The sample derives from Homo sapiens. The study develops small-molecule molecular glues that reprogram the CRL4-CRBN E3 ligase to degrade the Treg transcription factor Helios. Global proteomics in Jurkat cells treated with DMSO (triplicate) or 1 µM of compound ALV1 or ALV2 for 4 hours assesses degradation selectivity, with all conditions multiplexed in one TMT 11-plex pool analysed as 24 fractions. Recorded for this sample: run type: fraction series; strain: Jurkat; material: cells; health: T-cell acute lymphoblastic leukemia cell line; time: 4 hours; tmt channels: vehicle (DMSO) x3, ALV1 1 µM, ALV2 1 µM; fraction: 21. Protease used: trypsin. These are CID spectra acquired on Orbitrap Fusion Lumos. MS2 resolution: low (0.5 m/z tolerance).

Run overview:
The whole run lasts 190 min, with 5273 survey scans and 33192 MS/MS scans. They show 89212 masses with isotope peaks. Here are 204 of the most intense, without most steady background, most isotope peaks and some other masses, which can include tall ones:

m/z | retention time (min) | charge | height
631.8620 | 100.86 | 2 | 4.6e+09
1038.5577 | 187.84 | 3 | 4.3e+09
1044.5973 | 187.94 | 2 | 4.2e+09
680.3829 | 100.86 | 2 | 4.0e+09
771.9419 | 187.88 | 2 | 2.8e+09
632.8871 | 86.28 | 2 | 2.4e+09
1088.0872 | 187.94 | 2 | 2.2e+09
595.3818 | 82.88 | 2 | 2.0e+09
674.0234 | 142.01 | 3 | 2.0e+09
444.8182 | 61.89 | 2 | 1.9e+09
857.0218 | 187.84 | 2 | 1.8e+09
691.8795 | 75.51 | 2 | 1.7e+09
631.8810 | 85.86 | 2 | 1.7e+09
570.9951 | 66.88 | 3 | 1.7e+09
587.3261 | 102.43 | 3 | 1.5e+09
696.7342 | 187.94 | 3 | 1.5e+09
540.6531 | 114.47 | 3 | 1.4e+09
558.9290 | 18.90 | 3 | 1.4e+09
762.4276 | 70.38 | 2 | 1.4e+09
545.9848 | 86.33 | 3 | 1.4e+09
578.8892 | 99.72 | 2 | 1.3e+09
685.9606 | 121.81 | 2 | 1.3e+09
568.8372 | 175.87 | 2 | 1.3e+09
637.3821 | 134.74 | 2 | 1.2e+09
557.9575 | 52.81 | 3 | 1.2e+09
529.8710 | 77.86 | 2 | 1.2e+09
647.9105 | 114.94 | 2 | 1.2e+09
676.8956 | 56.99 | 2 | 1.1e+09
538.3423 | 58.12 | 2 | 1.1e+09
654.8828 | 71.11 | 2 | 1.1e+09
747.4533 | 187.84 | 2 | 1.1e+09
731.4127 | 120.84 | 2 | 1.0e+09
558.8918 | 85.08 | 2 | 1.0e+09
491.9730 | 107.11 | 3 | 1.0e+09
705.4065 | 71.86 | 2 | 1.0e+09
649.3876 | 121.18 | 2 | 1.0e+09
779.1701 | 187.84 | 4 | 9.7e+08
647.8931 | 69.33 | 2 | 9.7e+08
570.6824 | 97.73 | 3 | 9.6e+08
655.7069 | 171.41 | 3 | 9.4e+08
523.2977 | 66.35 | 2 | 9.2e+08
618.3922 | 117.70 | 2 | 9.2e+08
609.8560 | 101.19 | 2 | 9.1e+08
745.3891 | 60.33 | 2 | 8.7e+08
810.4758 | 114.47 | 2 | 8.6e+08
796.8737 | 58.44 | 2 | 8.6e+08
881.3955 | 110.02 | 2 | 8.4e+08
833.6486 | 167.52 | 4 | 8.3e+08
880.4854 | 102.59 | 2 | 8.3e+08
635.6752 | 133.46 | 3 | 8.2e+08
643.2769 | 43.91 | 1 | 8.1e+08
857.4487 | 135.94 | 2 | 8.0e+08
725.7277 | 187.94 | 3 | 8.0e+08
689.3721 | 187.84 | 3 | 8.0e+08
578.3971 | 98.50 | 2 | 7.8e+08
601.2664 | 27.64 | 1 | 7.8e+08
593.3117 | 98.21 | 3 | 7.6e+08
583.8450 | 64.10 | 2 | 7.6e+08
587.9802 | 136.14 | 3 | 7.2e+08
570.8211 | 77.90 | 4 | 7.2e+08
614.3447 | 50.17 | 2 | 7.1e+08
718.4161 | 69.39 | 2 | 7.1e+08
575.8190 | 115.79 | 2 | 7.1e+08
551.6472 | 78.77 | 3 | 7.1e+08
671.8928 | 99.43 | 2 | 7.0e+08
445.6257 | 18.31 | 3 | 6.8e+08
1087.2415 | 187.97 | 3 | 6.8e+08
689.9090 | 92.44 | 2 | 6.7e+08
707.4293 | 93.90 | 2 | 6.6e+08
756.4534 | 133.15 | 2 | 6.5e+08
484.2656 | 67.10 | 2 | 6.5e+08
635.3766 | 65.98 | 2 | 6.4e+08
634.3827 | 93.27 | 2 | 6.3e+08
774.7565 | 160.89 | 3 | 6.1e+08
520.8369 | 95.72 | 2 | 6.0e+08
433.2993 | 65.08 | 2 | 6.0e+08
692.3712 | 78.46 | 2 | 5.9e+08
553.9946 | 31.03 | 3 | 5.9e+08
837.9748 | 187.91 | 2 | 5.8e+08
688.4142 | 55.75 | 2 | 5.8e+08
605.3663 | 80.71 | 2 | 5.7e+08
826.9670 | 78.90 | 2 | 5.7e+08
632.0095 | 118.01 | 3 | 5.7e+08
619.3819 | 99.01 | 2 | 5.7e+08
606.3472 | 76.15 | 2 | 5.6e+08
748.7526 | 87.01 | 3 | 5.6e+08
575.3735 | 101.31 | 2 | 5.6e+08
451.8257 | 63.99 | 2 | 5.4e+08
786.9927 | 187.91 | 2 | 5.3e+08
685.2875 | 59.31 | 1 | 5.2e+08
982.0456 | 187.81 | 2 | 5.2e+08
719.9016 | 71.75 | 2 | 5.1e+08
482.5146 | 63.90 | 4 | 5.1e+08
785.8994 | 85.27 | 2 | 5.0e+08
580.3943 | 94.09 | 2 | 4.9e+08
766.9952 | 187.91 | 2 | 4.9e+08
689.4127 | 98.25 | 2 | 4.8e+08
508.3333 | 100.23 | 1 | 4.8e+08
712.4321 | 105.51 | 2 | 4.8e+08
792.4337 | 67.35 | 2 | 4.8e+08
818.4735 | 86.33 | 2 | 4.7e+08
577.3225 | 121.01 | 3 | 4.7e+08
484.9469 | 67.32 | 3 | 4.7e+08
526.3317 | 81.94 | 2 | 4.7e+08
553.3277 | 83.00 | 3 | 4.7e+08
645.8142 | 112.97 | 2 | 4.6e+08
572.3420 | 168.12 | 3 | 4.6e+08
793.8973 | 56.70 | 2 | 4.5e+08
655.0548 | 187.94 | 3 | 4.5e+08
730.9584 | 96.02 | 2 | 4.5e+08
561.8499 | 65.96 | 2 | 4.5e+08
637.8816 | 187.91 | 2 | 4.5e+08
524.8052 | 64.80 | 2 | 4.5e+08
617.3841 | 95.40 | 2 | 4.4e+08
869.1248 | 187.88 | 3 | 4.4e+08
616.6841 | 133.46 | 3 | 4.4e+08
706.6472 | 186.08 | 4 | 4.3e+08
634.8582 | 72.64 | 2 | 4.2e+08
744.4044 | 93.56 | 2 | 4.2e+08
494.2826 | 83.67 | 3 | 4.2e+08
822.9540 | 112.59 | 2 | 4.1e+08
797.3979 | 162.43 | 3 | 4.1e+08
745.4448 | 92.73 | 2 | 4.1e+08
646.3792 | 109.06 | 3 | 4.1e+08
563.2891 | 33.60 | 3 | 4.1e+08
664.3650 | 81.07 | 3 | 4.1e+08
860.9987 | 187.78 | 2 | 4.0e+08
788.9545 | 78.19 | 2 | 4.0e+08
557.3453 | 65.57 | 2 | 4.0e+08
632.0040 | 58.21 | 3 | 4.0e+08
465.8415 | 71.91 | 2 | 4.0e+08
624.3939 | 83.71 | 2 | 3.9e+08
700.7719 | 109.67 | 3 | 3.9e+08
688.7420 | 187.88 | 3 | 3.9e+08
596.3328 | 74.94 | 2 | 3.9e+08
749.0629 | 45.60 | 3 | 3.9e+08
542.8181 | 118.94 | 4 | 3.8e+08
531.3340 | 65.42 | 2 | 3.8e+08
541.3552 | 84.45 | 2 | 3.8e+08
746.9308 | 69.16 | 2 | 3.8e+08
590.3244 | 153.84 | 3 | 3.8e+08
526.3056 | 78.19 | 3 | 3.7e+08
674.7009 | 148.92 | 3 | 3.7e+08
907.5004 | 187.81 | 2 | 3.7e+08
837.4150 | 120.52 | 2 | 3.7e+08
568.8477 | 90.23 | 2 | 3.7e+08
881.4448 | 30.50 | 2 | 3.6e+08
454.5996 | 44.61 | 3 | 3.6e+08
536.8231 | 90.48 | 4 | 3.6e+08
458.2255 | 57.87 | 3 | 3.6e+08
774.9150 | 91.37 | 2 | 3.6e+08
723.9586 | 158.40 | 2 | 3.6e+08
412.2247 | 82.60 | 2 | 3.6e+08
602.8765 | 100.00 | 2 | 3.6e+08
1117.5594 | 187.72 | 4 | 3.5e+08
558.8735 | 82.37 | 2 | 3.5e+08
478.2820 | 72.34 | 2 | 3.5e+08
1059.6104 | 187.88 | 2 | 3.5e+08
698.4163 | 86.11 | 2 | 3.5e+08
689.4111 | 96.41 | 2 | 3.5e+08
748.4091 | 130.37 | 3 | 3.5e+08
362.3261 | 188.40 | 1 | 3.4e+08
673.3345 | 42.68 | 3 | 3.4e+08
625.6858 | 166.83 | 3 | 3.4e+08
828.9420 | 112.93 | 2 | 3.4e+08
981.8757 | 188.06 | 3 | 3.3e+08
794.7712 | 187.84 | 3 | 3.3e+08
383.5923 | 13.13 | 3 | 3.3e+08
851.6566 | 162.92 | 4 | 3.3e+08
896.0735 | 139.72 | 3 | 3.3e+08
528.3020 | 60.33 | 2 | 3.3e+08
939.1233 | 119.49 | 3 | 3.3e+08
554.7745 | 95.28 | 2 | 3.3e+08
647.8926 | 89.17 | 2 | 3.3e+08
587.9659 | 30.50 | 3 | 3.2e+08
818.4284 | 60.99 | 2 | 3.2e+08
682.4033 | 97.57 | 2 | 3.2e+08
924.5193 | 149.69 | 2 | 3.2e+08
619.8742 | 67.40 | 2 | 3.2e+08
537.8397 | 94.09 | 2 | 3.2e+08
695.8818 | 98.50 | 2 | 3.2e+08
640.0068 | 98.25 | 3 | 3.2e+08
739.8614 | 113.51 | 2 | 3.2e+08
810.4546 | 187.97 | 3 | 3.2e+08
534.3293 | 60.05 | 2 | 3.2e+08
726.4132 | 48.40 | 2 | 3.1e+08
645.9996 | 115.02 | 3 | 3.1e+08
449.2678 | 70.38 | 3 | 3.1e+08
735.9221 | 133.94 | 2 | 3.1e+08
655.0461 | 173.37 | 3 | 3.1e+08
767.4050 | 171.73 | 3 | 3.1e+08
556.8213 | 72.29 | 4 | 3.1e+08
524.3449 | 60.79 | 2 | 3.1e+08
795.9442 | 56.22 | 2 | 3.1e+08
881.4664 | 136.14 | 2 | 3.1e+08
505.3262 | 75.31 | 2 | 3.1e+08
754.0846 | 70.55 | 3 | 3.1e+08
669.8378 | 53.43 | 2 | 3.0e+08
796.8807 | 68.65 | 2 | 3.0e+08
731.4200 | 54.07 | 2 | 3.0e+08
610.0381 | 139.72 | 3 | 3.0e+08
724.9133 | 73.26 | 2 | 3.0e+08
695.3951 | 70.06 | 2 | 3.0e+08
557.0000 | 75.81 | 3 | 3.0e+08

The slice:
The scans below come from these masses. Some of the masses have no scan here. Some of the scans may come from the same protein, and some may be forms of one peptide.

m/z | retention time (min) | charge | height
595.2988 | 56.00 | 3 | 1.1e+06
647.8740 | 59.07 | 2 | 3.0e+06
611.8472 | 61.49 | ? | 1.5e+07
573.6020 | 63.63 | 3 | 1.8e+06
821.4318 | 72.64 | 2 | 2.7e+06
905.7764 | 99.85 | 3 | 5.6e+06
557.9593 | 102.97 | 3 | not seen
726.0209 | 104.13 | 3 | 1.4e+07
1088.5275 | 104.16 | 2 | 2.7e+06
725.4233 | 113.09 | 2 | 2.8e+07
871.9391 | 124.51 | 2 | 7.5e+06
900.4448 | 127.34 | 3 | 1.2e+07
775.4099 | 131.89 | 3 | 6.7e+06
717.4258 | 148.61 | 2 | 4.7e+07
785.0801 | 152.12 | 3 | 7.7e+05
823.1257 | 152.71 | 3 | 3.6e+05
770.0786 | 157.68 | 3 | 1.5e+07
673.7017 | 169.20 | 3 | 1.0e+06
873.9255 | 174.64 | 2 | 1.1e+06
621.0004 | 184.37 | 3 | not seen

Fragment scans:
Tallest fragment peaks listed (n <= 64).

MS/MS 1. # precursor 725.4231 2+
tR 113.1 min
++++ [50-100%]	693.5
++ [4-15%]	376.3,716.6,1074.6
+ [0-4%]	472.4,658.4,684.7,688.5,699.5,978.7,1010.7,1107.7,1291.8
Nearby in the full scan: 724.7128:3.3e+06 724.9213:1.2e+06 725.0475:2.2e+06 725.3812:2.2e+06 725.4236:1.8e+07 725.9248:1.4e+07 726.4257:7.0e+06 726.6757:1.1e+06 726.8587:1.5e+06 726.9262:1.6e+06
Possible peptides: {"(+229.16)-LENLM(+15.99)LDK(+229.16)": "90%"}
From: RAC-alpha serine/threonine-protein kinase (AKT1, P31749) (or a close relative)
Fragment ions:
m/z 376.3: y1+
m/z 472.4: b2+
m/z 699.5: b4+
m/z 1074.6: b7+
m/z 716.6: precursor-H2O++

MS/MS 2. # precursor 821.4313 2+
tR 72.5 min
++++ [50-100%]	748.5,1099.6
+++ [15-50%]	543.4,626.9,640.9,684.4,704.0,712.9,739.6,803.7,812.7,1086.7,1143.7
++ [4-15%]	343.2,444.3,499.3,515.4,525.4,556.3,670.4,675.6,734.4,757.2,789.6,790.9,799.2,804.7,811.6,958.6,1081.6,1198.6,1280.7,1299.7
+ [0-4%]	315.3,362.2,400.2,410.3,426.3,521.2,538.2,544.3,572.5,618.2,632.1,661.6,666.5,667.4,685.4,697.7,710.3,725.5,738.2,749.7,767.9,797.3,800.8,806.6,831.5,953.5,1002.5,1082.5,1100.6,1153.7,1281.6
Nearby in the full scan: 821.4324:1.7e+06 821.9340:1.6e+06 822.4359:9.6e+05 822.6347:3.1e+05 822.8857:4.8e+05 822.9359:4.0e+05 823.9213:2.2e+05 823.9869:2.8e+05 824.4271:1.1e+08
Possible peptides: {"(+229.16)-ITVPGNFQGHSGAQ": "99%"}
From: FACT complex subunit SSRP1 (SSRP1, Q08945)
Fragment ions:
m/z 362.2: y4+
m/z 499.3: y5+
m/z 556.3: y6+
m/z 684.4: y7+
m/z 1099.6: y11+
m/z 1198.6: y12+
m/z 1299.7: y13+
m/z 343.2: b1+
m/z 444.3: b2+
m/z 543.4: b3+
m/z 811.6: b6+
m/z 958.6: b7+
m/z 1086.7: b8+
m/z 1143.7: b9+
m/z 1280.7: b10+
m/z 640.9: b10++
m/z 712.9: b12++
m/z 748.5: b13++
m/z 538.2: y6-H2O+
m/z 1081.6: y11-H2O+
m/z 426.3: b2-H2O+
m/z 525.4: b3-H2O+
m/z 704.0: b12-H2O++
m/z 739.6: b13-H2O++
m/z 315.3: a1+
m/z 515.4: a3+
m/z 812.7: precursor-H2O++
m/z 544.3: b3+ isotope
m/z 685.4: y7+ isotope
m/z 1100.6: y11+ isotope

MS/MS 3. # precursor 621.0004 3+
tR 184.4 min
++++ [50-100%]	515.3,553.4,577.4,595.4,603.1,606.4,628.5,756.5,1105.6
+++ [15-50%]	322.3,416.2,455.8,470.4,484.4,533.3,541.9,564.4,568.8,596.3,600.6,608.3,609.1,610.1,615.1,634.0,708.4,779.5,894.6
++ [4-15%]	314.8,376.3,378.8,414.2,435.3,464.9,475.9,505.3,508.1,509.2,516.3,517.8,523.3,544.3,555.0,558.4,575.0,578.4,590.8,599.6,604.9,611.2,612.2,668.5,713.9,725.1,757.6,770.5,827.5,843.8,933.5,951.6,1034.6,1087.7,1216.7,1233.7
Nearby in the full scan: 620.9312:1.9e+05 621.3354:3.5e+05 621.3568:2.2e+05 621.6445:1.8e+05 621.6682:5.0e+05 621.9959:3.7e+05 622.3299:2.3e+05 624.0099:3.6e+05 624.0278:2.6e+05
Possible peptides: {"(+229.16)-ADVIQAT(-18.01)GDAIC(+57.02)IFR": "90%"}
From: FACT complex subunit SSRP1 (SSRP1, Q08945)
Fragment ions:
m/z 322.3: y2+
m/z 435.3: y3+
m/z 595.4: y4+
m/z 708.4: y5+
m/z 779.5: y6+
m/z 894.6: y7+
m/z 951.6: y8+
m/z 1034.6: y9+
m/z 517.8: y9++
m/z 1105.6: y10+
m/z 553.4: y10++
m/z 1233.7: y11+
m/z 416.2: b2+
m/z 515.3: b3+
m/z 628.5: b4+
m/z 756.5: b5+
m/z 827.5: b6+
m/z 455.8: b7++
m/z 484.4: b8++
m/z 541.9: b9++
m/z 634.0: b11++
m/z 713.9: b12++
m/z 770.5: b13++
m/z 933.5: y8-H2O+
m/z 1087.7: y10-H2O+
m/z 577.4: b10++ or y4-H2O+
m/z 615.1: precursor-H2O+++
m/z 516.3: b3+ isotope
m/z 596.3: y4+ isotope
m/z 757.6: b5+ isotope

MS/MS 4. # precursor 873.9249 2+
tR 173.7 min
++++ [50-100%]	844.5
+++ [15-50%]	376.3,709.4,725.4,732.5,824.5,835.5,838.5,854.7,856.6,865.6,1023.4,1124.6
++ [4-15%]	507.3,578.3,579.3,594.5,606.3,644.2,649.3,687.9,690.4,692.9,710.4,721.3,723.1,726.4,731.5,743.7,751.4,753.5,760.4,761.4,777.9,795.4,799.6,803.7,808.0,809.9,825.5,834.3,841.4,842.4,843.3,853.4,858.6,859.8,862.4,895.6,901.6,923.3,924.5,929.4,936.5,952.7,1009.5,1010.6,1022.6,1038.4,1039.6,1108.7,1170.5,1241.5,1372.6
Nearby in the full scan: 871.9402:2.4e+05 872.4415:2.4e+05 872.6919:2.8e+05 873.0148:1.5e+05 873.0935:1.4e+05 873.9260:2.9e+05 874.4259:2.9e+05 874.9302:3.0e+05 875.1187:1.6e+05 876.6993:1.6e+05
Possible peptides: {"(+42.01)-SIMSYNGGAVM(+15.99)AMK(+229.16)": "95%"}
From: Proteasome subunit beta type-3 (PSMB3, P49720)
Fragment ions:
m/z 376.3: y1+
m/z 507.3: y2+
m/z 578.3: y3+
m/z 725.4: y4+
m/z 824.5: y5+
m/z 895.6: y6+
m/z 952.7: y7+
m/z 1009.5: y8+
m/z 644.2: y10++
m/z 795.4: b7+
m/z 923.3: b9+
m/z 1022.6: b10+
m/z 606.3: b5-H2O+
m/z 721.3: b6-NH3+
m/z 834.3: b8-H2O+
m/z 835.5: b8-NH3+
m/z 579.3: y3+ isotope
m/z 726.4: y4+ isotope
m/z 825.5: y5+ isotope

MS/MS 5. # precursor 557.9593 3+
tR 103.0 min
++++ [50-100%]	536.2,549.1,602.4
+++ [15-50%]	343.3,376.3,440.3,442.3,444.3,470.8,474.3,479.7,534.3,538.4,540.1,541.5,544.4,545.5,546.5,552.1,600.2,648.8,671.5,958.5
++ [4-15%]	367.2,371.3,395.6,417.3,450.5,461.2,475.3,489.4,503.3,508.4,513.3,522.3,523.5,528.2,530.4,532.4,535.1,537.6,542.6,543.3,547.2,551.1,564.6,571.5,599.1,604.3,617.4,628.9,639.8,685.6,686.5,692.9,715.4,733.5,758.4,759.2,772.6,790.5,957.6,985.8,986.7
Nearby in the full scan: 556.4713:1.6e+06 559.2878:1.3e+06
Possible peptides: unknown

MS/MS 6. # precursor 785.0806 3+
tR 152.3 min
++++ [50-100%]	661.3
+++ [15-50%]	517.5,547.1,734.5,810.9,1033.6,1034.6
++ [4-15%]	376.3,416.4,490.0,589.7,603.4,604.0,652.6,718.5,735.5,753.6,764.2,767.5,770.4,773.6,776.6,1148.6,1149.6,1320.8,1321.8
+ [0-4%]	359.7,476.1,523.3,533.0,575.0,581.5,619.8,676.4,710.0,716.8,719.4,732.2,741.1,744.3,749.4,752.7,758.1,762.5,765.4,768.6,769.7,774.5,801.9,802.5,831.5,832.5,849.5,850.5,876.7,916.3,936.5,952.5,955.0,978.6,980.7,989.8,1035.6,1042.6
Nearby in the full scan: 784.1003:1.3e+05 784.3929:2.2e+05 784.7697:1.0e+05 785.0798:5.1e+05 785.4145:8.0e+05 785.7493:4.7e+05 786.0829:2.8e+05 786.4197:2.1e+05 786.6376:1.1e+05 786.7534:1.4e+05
Possible peptides: {"(+229.16)-YTSHLFNLDPSDPNFK(+229.16)": "99%"}
From: ESF1 homolog (ESF1, Q9H501)
Fragment ions:
m/z 376.3: y1+
m/z 523.3: y2+
m/z 734.5: y4+
m/z 849.5: y5+
m/z 936.5: y6+
m/z 1033.6: y7+
m/z 517.5: y7++
m/z 1148.6: y8+
m/z 581.5: b3+
m/z 718.5: b4+
m/z 359.7: b4++
m/z 978.6: b6+
m/z 547.1: b7++
m/z 603.4: b8++
m/z 1320.8: b9+
m/z 661.3: b9++
m/z 810.9: b12++
m/z 652.6: b9-NH3++
m/z 719.4: b4+ isotope
m/z 735.5: y4+ isotope
m/z 850.5: y5+ isotope
m/z 1034.6: y7+ isotope
m/z 1149.6: y8+ isotope

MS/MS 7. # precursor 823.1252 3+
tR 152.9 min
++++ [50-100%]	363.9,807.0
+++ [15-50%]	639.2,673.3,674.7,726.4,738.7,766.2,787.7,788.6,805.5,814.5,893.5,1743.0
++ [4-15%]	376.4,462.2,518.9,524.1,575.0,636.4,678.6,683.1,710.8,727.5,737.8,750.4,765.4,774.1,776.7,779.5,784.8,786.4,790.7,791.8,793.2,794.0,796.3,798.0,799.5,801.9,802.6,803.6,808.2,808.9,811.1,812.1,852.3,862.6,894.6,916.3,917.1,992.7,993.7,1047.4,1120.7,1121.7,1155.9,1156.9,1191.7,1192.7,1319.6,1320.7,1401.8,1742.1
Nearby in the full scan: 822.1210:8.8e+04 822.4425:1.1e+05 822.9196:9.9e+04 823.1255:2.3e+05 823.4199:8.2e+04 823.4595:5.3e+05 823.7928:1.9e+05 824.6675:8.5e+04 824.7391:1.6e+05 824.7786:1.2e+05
Possible peptides: {"(+229.16)-RGPADPVLLQAQVQEGFGSLR": "99%"}
From: SAC3 domain-containing protein 1 (SAC3D1, A6NKF1)
Fragment ions:
m/z 636.4: y6+
m/z 765.4: y7+
m/z 893.5: y8+
m/z 992.7: y9+
m/z 1120.7: y10+
m/z 1191.7: y11+
m/z 1319.6: y12+
m/z 1742.1: y16+
m/z 726.4: b5+
m/z 363.9: b5++
m/z 462.2: b7++
m/z 575.0: b9++
m/z 639.2: b10++
m/z 674.7: b11++
m/z 738.7: b12++
m/z 852.3: b14++
m/z 1047.4: b18++
m/z 862.6: y16-H2O++
m/z 805.5: b6-H2O+
m/z 727.5: b5+ isotope
m/z 894.6: y8+ isotope
m/z 993.7: y9+ isotope
m/z 1121.7: y10+ isotope
m/z 1192.7: y11+ isotope

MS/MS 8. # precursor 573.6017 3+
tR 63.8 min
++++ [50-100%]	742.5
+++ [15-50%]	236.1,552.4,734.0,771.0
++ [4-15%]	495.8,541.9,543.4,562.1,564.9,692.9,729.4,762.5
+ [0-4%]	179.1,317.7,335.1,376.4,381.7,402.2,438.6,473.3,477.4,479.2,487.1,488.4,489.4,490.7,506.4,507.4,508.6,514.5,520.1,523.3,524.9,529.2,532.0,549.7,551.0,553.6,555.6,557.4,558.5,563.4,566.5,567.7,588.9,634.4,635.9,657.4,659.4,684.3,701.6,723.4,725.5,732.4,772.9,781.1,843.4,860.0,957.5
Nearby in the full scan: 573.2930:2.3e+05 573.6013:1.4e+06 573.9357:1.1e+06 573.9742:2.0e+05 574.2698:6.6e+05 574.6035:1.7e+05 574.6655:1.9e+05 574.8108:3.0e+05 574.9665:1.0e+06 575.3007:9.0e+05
Possible peptides: {"(+229.16)-EFQQNNWHAVGC(+57.02)": "99%"}
From: Methionine adenosyltransferase 2 subunit beta (MAT2B, Q9NZL9)
Fragment ions:
m/z 179.1: y1+
m/z 236.1: y2+
m/z 729.4: y6+
m/z 843.4: y7+
m/z 957.5: y8+
m/z 634.4: b3+
m/z 762.5: b4+
m/z 495.8: b6++
m/z 588.9: b7++
m/z 657.4: b8++
m/z 692.9: b9++
m/z 742.5: b10++
m/z 771.0: b11++

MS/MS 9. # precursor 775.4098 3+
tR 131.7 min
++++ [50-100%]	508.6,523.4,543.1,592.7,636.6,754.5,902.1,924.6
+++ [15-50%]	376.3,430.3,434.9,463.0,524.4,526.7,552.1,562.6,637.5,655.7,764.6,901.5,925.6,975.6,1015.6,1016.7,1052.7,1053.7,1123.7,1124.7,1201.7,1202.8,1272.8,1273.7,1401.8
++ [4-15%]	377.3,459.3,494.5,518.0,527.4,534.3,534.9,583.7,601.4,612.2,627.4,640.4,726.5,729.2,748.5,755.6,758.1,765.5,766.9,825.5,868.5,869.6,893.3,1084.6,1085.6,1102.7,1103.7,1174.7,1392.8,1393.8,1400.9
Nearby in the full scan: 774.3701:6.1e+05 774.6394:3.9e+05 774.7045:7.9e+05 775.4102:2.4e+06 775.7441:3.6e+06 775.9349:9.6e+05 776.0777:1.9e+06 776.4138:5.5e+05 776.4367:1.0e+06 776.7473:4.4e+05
Possible peptides: {"(+229.16)-EAPLNNFSVAQC(+57.02)QLM(+15.99)K(+229.16)": "99%"}
From: RAC-alpha serine/threonine-protein kinase (AKT1, P31749)
Fragment ions:
m/z 376.3: y1+
m/z 523.4: y2+
m/z 636.6: y3+
m/z 764.6: y4+
m/z 924.6: y5+
m/z 463.0: y5++
m/z 1052.7: y6+
m/z 1123.7: y7+
m/z 562.6: y7++
m/z 612.2: y8++
m/z 655.7: y9++
m/z 729.2: y10++
m/z 430.3: b2+
m/z 527.4: b3+
m/z 640.4: b4+
m/z 754.5: b5+
m/z 868.5: b6+
m/z 1015.6: b7+
m/z 508.6: b7++
m/z 1102.7: b8+
m/z 552.1: b8++
m/z 1201.7: b9+
m/z 601.4: b9++
m/z 1272.8: b10+
m/z 1400.9: b11+
m/z 901.5: b14++
m/z 1084.6: b8-H2O+
m/z 543.1: b8-H2O++
m/z 726.5: a5+
m/z 377.3: y1+ isotope
m/z 524.4: y2+ isotope
m/z 755.6: b5+ isotope
m/z 765.5: y4+ isotope
m/z 869.6: b6+ isotope
m/z 925.6: y5+ isotope
m/z 1053.7: y6+ isotope
m/z 1103.7: b8+ isotope

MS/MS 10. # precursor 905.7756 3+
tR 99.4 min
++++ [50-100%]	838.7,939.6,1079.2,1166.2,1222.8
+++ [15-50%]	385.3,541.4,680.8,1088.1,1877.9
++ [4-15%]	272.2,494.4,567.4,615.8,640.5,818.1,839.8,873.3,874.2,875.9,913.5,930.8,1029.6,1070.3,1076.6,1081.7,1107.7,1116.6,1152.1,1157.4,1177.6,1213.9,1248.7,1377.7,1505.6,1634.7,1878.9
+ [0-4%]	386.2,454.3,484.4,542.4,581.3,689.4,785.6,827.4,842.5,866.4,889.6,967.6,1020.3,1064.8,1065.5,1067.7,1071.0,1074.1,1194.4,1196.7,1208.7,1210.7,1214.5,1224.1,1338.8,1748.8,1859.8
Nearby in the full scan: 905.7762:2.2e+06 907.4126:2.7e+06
Possible peptides: {"(+229.16)-TYSM(+15.99)GGAYTAEQENEPTVGVIPR": "99%"}
From: Chromosome-associated kinesin KIF4A (KIF4A, O95239)
Fragment ions:
m/z 272.2: y2+
m/z 385.3: y3+
m/z 484.4: y4+
m/z 541.4: y5+
m/z 640.5: y6+
m/z 838.7: y8+
m/z 967.6: y9+
m/z 1081.7: y10+
m/z 1210.7: y11+
m/z 1338.8: y12+
m/z 494.4: b2+
m/z 581.3: b3+
m/z 842.5: b6+
m/z 913.5: b7+
m/z 1076.6: b8+
m/z 1177.6: b9+
m/z 1248.7: b10+
m/z 1377.7: b11+
m/z 689.4: b11++
m/z 1505.6: b12+
m/z 1634.7: b13+
m/z 818.1: b13++
m/z 1748.8: b14+
m/z 1877.9: b15+
m/z 939.6: b15++
m/z 1088.1: b18++
m/z 1116.6: b19++
m/z 1166.2: b20++
m/z 1222.8: b21++
m/z 680.8: b11-H2O++
m/z 1029.6: b17-H2O++
m/z 1079.2: b18-H2O++
m/z 1107.7: b19-H2O++
m/z 1157.4: b20-H2O++
m/z 1213.9: b21-H2O++
m/z 386.2: y3+ isotope
m/z 542.4: y5+ isotope
m/z 839.8: y8+ isotope
m/z 1878.9: b15+ isotope

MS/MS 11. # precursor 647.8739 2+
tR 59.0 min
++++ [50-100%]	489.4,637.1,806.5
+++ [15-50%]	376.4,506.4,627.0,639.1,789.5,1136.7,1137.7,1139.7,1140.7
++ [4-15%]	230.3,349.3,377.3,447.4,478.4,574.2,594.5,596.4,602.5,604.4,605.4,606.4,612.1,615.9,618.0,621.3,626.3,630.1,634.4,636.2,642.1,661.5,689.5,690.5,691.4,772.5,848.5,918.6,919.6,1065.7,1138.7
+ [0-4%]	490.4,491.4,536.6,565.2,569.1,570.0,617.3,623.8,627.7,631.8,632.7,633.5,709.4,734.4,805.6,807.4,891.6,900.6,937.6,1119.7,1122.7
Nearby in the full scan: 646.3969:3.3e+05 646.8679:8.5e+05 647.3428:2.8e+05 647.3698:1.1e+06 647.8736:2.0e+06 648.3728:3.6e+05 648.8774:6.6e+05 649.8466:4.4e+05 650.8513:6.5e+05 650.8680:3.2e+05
Possible peptides: {"(+229.16)-FEQGDIK(+229.16)": "98%"}
From: E3 ubiquitin-protein ligase RNF216 (RNF216, Q9NWF9)
Fragment ions:
m/z 376.4: y1+
m/z 489.4: y2+
m/z 604.4: y3+
m/z 661.5: y4+
m/z 789.5: y5+
m/z 918.6: y6+
m/z 377.3: b1+
m/z 506.4: b2+
m/z 634.4: b3+
m/z 691.4: b4+
m/z 806.5: b5+
m/z 772.5: y5-NH3+
m/z 900.6: y6-H2O+
m/z 349.3: a1+
m/z 478.4: a2+
m/z 606.4: a3+
m/z 891.6: a6+
m/z 639.1: precursor-H2O++
m/z 490.4: y2+ isotope
m/z 807.4: b5+ isotope

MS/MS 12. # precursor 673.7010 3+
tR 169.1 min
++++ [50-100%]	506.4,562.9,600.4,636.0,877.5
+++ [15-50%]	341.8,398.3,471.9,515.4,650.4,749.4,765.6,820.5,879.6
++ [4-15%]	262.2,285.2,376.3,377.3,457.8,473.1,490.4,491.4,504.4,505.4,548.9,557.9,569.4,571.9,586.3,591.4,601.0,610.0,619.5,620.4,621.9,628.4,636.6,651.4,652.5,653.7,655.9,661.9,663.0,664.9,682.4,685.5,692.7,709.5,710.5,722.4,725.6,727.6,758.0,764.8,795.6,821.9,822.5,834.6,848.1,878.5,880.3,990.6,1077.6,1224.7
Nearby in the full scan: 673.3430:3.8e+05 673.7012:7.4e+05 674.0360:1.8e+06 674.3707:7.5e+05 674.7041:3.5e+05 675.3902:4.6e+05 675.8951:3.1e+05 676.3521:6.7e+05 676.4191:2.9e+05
Possible peptides: {"(+229.16)-TTHLLFSLGAVC(+57.02)LDSR": "99%"}
From: Zinc finger ZZ-type and EF-hand domain-containing protein 1 (ZZEF1, O43149)
Fragment ions:
m/z 262.2: y2+
m/z 490.4: y4+
m/z 650.4: y5+
m/z 749.4: y6+
m/z 820.5: y7+
m/z 877.5: y8+
m/z 990.6: y9+
m/z 1077.6: y10+
m/z 1224.7: y11+
m/z 569.4: b3+
m/z 285.2: b3++
m/z 682.4: b4+
m/z 341.8: b4++
m/z 795.6: b5+
m/z 398.3: b5++
m/z 471.9: b6++
m/z 515.4: b7++
m/z 571.9: b8++
m/z 600.4: b9++
m/z 636.0: b10++
m/z 685.5: b11++
m/z 765.6: b12++
m/z 821.9: b13++
m/z 879.6: b14++
m/z 562.9: b8-H2O++
m/z 591.4: b9-H2O++
m/z 651.4: y5+ isotope
m/z 878.5: y8+ isotope

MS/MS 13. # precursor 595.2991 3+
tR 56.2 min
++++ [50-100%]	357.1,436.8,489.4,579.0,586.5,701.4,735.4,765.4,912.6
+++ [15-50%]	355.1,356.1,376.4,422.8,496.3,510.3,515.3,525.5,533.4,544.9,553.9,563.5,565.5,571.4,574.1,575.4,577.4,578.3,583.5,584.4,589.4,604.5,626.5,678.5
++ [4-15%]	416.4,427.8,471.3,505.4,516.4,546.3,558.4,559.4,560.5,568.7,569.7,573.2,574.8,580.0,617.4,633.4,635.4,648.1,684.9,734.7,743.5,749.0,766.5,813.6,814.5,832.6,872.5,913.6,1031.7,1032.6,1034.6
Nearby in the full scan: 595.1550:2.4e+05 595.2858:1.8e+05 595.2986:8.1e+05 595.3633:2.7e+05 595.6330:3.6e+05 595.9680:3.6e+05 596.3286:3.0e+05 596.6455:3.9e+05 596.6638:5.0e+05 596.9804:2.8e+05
Possible peptides: {"(+229.16)-SSESDHFSYVQLR": "99%"}
From: Calmin (CLMN, Q96JQ2)
Fragment ions:
m/z 416.4: y3+
m/z 678.5: y5+
m/z 765.4: y6+
m/z 912.6: y7+
m/z 525.5: y8++
m/z 734.7: y12++
m/z 533.4: b3+
m/z 735.4: b5+
m/z 872.5: b6+
m/z 436.8: b6++
m/z 510.3: b7++
m/z 553.9: b8++
m/z 635.4: b9++
m/z 684.9: b10++
m/z 749.0: b11++
m/z 1031.7: y8-H2O+
m/z 427.8: b6-H2O++
m/z 544.9: b8-H2O++
m/z 376.4: a2+
m/z 505.4: a3+
m/z 515.3: y4+ or b3-H2O+
m/z 626.5: y10++ or b9-H2O++
m/z 589.4: precursor-H2O+++
m/z 766.5: y6+ isotope
m/z 913.6: y7+ isotope

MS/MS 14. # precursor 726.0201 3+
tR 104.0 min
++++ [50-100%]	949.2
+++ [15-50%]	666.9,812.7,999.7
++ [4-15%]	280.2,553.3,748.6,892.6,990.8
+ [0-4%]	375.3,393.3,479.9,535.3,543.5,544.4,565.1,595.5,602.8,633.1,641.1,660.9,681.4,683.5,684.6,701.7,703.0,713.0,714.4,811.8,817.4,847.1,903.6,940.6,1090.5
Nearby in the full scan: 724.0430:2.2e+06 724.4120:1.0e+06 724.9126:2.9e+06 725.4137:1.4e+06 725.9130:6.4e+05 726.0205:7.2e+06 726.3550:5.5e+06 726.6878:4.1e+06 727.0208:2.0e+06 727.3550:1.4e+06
Against scan 2, the neutral mass is about 534.19 Da heavier. The peaks in common include that scan's b3+ and b13++. Moved by the same mass: scan 2's y6+ to 1090.5 (y10+ here).
Possible peptides: {"(+229.16)-ITVPGNFQGHSGAQC(+57.02)ITC(+57.02)": "99%"}
From: FACT complex subunit SSRP1 (SSRP1, Q08945)
Fragment ions:
m/z 280.2: y2+
m/z 393.3: y3+
m/z 553.3: y4+
m/z 681.4: y5+
m/z 1090.5: y10+
m/z 543.5: b3+
m/z 748.6: b13++
m/z 812.7: b14++
m/z 892.6: b15++
m/z 949.2: b16++
m/z 999.7: b17++
m/z 990.8: b17-H2O++
m/z 544.4: b3+ isotope

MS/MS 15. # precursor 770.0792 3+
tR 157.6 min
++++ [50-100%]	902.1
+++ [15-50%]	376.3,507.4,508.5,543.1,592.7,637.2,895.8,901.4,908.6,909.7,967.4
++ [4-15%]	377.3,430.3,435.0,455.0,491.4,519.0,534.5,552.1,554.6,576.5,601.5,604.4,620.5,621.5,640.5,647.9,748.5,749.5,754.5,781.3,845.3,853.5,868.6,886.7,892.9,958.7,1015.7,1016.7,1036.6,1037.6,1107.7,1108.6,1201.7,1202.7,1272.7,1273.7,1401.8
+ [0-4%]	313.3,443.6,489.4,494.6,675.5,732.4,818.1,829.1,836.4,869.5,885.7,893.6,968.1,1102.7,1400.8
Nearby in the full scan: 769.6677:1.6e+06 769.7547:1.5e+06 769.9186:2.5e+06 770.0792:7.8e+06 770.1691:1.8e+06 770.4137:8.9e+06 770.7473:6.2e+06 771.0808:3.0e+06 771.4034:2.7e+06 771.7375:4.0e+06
Against scan 9, the neutral mass is about 15.99 Da lighter. Recurring here: that scan's b7+, b8+, b9+, b9++, b10+, b11+, b14++ and y1+. Shifted by that mass, divided by the ion's charge: scan 9's y2+ to 507.4, y3+ to 620.5, y4+ to 748.5, y5+ to 908.6, y5++ to 455.0.
Possible peptides: {"(+229.16)-EAPLNNFSVAQC(+57.02)QLMK(+229.16)": "99%"}
From: RAC-alpha serine/threonine-protein kinase (AKT1, P31749)
Fragment ions:
m/z 376.3: y1+
m/z 507.4: y2+
m/z 620.5: y3+
m/z 748.5: y4+
m/z 908.6: y5+
m/z 455.0: y5++
m/z 1036.6: y6+
m/z 1107.7: y7+
m/z 554.6: y7++
m/z 430.3: b2+
m/z 640.5: b4+
m/z 754.5: b5+
m/z 868.6: b6+
m/z 1015.7: b7+
m/z 1102.7: b8+
m/z 1201.7: b9+
m/z 601.5: b9++
m/z 1272.7: b10+
m/z 637.2: b10++
m/z 1400.8: b11+
m/z 781.3: b12++
m/z 901.4: b14++
m/z 489.4: y2-H2O+
m/z 543.1: b8-H2O++
m/z 592.7: b9-H2O++
m/z 377.3: y1+ isotope
m/z 621.5: y3+ isotope
m/z 749.5: y4+ isotope
m/z 869.5: b6+ isotope
m/z 1016.7: b7+ isotope
m/z 1037.6: y6+ isotope

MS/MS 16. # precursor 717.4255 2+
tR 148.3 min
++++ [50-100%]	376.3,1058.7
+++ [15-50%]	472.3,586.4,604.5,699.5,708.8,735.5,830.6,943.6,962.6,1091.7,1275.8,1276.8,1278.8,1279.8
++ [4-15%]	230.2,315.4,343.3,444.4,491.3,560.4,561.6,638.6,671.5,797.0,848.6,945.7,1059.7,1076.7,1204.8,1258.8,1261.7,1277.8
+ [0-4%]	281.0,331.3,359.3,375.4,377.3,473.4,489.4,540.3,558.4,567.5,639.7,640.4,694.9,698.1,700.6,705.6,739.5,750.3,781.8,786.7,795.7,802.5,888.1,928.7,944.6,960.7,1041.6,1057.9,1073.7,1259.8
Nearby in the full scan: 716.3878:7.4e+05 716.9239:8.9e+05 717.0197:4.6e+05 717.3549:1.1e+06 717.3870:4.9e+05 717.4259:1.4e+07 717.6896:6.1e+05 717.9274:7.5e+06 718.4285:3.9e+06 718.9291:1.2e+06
Against scan 1, this peptide measures about 16.00 Da lighter. Recurring here: scan 1's b2+, b4+ and y1+. Shifted by that mass: that scan's b7+ to 1058.7.
Possible peptides: {"(+229.16)-LENLMLDK(+229.16)": "99%"}
From: RAC-alpha serine/threonine-protein kinase (AKT1, P31749) (or a close relative)
Fragment ions:
m/z 376.3: y1+
m/z 491.3: y2+
m/z 604.5: y3+
m/z 735.5: y4+
m/z 848.6: y5+
m/z 962.6: y6+
m/z 1091.7: y7+
m/z 343.3: b1+
m/z 472.3: b2+
m/z 586.4: b3+
m/z 699.5: b4+
m/z 830.6: b5+
m/z 943.6: b6+
m/z 1058.7: b7+
m/z 945.7: y6-NH3+
m/z 1073.7: y7-H2O+
m/z 1041.6: b7-NH3+
m/z 315.4: a1+
m/z 444.4: a2+
m/z 558.4: a3+
m/z 671.5: a4+
m/z 802.5: a5+
m/z 708.8: precursor-H2O++
m/z 377.3: y1+ isotope
m/z 700.6: b4+ isotope
m/z 1059.7: b7+ isotope

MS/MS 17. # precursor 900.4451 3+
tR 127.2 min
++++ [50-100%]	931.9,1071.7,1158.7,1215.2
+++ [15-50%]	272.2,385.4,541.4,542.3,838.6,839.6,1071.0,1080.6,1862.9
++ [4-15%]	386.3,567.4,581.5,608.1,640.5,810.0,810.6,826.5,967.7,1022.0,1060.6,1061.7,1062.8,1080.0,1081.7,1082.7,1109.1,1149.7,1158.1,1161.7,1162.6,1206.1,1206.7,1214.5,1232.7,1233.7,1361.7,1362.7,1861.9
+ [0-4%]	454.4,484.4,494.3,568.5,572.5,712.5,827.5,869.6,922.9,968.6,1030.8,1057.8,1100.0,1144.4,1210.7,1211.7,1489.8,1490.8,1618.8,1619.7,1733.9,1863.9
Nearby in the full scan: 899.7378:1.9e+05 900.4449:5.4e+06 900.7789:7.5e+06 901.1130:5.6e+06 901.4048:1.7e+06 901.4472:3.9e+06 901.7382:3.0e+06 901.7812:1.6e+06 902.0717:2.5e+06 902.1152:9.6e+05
Against scan 10, this peptide measures about 15.99 Da lighter. Recurring here: scan 10's y2+, y3+, y4+, y5+, y6+, y8+, y9+ and y11+. Shifted by that mass: scan 10's b6+ to 826.5, b8+ to 1060.6, b9+ to 1161.7, b10+ to 1232.7, b11+ to 1361.7.
Possible peptides: {"(+229.16)-TYSMGGAYTAEQENEPTVGVIPR": "99%"}
From: Chromosome-associated kinesin KIF4A (KIF4A, O95239)
Fragment ions:
m/z 272.2: y2+
m/z 385.4: y3+
m/z 484.4: y4+
m/z 541.4: y5+
m/z 640.5: y6+
m/z 838.6: y8+
m/z 967.7: y9+
m/z 1210.7: y11+
m/z 494.3: b2+
m/z 712.5: b4+
m/z 826.5: b6+
m/z 1060.6: b8+
m/z 1161.7: b9+
m/z 1232.7: b10+
m/z 1361.7: b11+
m/z 1489.8: b12+
m/z 1618.8: b13+
m/z 810.0: b13++
m/z 1861.9: b15+
m/z 1080.0: b18++
m/z 1158.1: b20++
m/z 1071.0: b18-H2O++
m/z 869.6: a7+
m/z 386.3: y3+ isotope
m/z 542.3: y5+ isotope
m/z 827.5: b6+ isotope
m/z 839.6: y8+ isotope
m/z 968.6: y9+ isotope
m/z 1162.6: b9+ isotope
m/z 1211.7: y11+ isotope
m/z 1233.7: b10+ isotope
m/z 1362.7: b11+ isotope
m/z 1490.8: b12+ isotope

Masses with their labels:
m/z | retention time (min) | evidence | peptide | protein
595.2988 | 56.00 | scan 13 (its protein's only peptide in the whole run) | (+229.16)-SSESDHFSYVQLR | CLMN (rests on one peptide)
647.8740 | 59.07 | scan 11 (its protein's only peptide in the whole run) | (+229.16)-FEQGDIK(+229.16) | RNF216 (rests on one peptide)
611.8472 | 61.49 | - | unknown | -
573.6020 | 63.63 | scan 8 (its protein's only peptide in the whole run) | (+229.16)-EFQQNNWHAVGC(+57.02) | MAT2B (rests on one peptide)
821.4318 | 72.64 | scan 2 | (+229.16)-ITVPGNFQGHSGAQ | SSRP1
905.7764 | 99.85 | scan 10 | (+229.16)-TYSM(+15.99)GGAYTAEQENEPTVGVIPR | KIF4A
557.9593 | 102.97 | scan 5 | unknown | -
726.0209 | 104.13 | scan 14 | (+229.16)-ITVPGNFQGHSGAQC(+57.02)ITC(+57.02) | SSRP1
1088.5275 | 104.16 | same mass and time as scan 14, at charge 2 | (+229.16)-ITVPGNFQGHSGAQC(+57.02)ITC(+57.02) | SSRP1
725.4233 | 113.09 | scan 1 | (+229.16)-LENLM(+15.99)LDK(+229.16) | AKT1 (or a close relative)
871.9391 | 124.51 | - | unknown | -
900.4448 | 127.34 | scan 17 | (+229.16)-TYSMGGAYTAEQENEPTVGVIPR | KIF4A
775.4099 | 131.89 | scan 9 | (+229.16)-EAPLNNFSVAQC(+57.02)QLM(+15.99)K(+229.16) | AKT1
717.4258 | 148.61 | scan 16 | (+229.16)-LENLMLDK(+229.16) | AKT1 (or a close relative)
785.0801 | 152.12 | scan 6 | (+229.16)-YTSHLFNLDPSDPNFK(+229.16) | ESF1
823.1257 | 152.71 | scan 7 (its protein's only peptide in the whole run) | (+229.16)-RGPADPVLLQAQVQEGFGSLR | SAC3D1 (rests on one peptide)
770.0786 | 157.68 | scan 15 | (+229.16)-EAPLNNFSVAQC(+57.02)QLMK(+229.16) | AKT1
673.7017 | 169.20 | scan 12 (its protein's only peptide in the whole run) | (+229.16)-TTHLLFSLGAVC(+57.02)LDSR | ZZEF1 (rests on one peptide)
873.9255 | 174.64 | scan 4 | (+42.01)-SIMSYNGGAVM(+15.99)AMK(+229.16) | PSMB3
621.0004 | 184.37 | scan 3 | (+229.16)-ADVIQAT(-18.01)GDAIC(+57.02)IFR | SSRP1

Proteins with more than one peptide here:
- Scans 1, 9, 15 and 16: 2 peptides of RAC-alpha serine/threonine-protein kinase (AKT1, P31749). These scans cover residues 49-64 and 277-284 of its 480 residues. 1 of the peptides could also come from a close relative.
- Scans 2, 3 and 14: 3 peptides of FACT complex subunit SSRP1 (SSRP1, Q08945). These scans cover residues 189-203 and 326-343 of its 709 residues.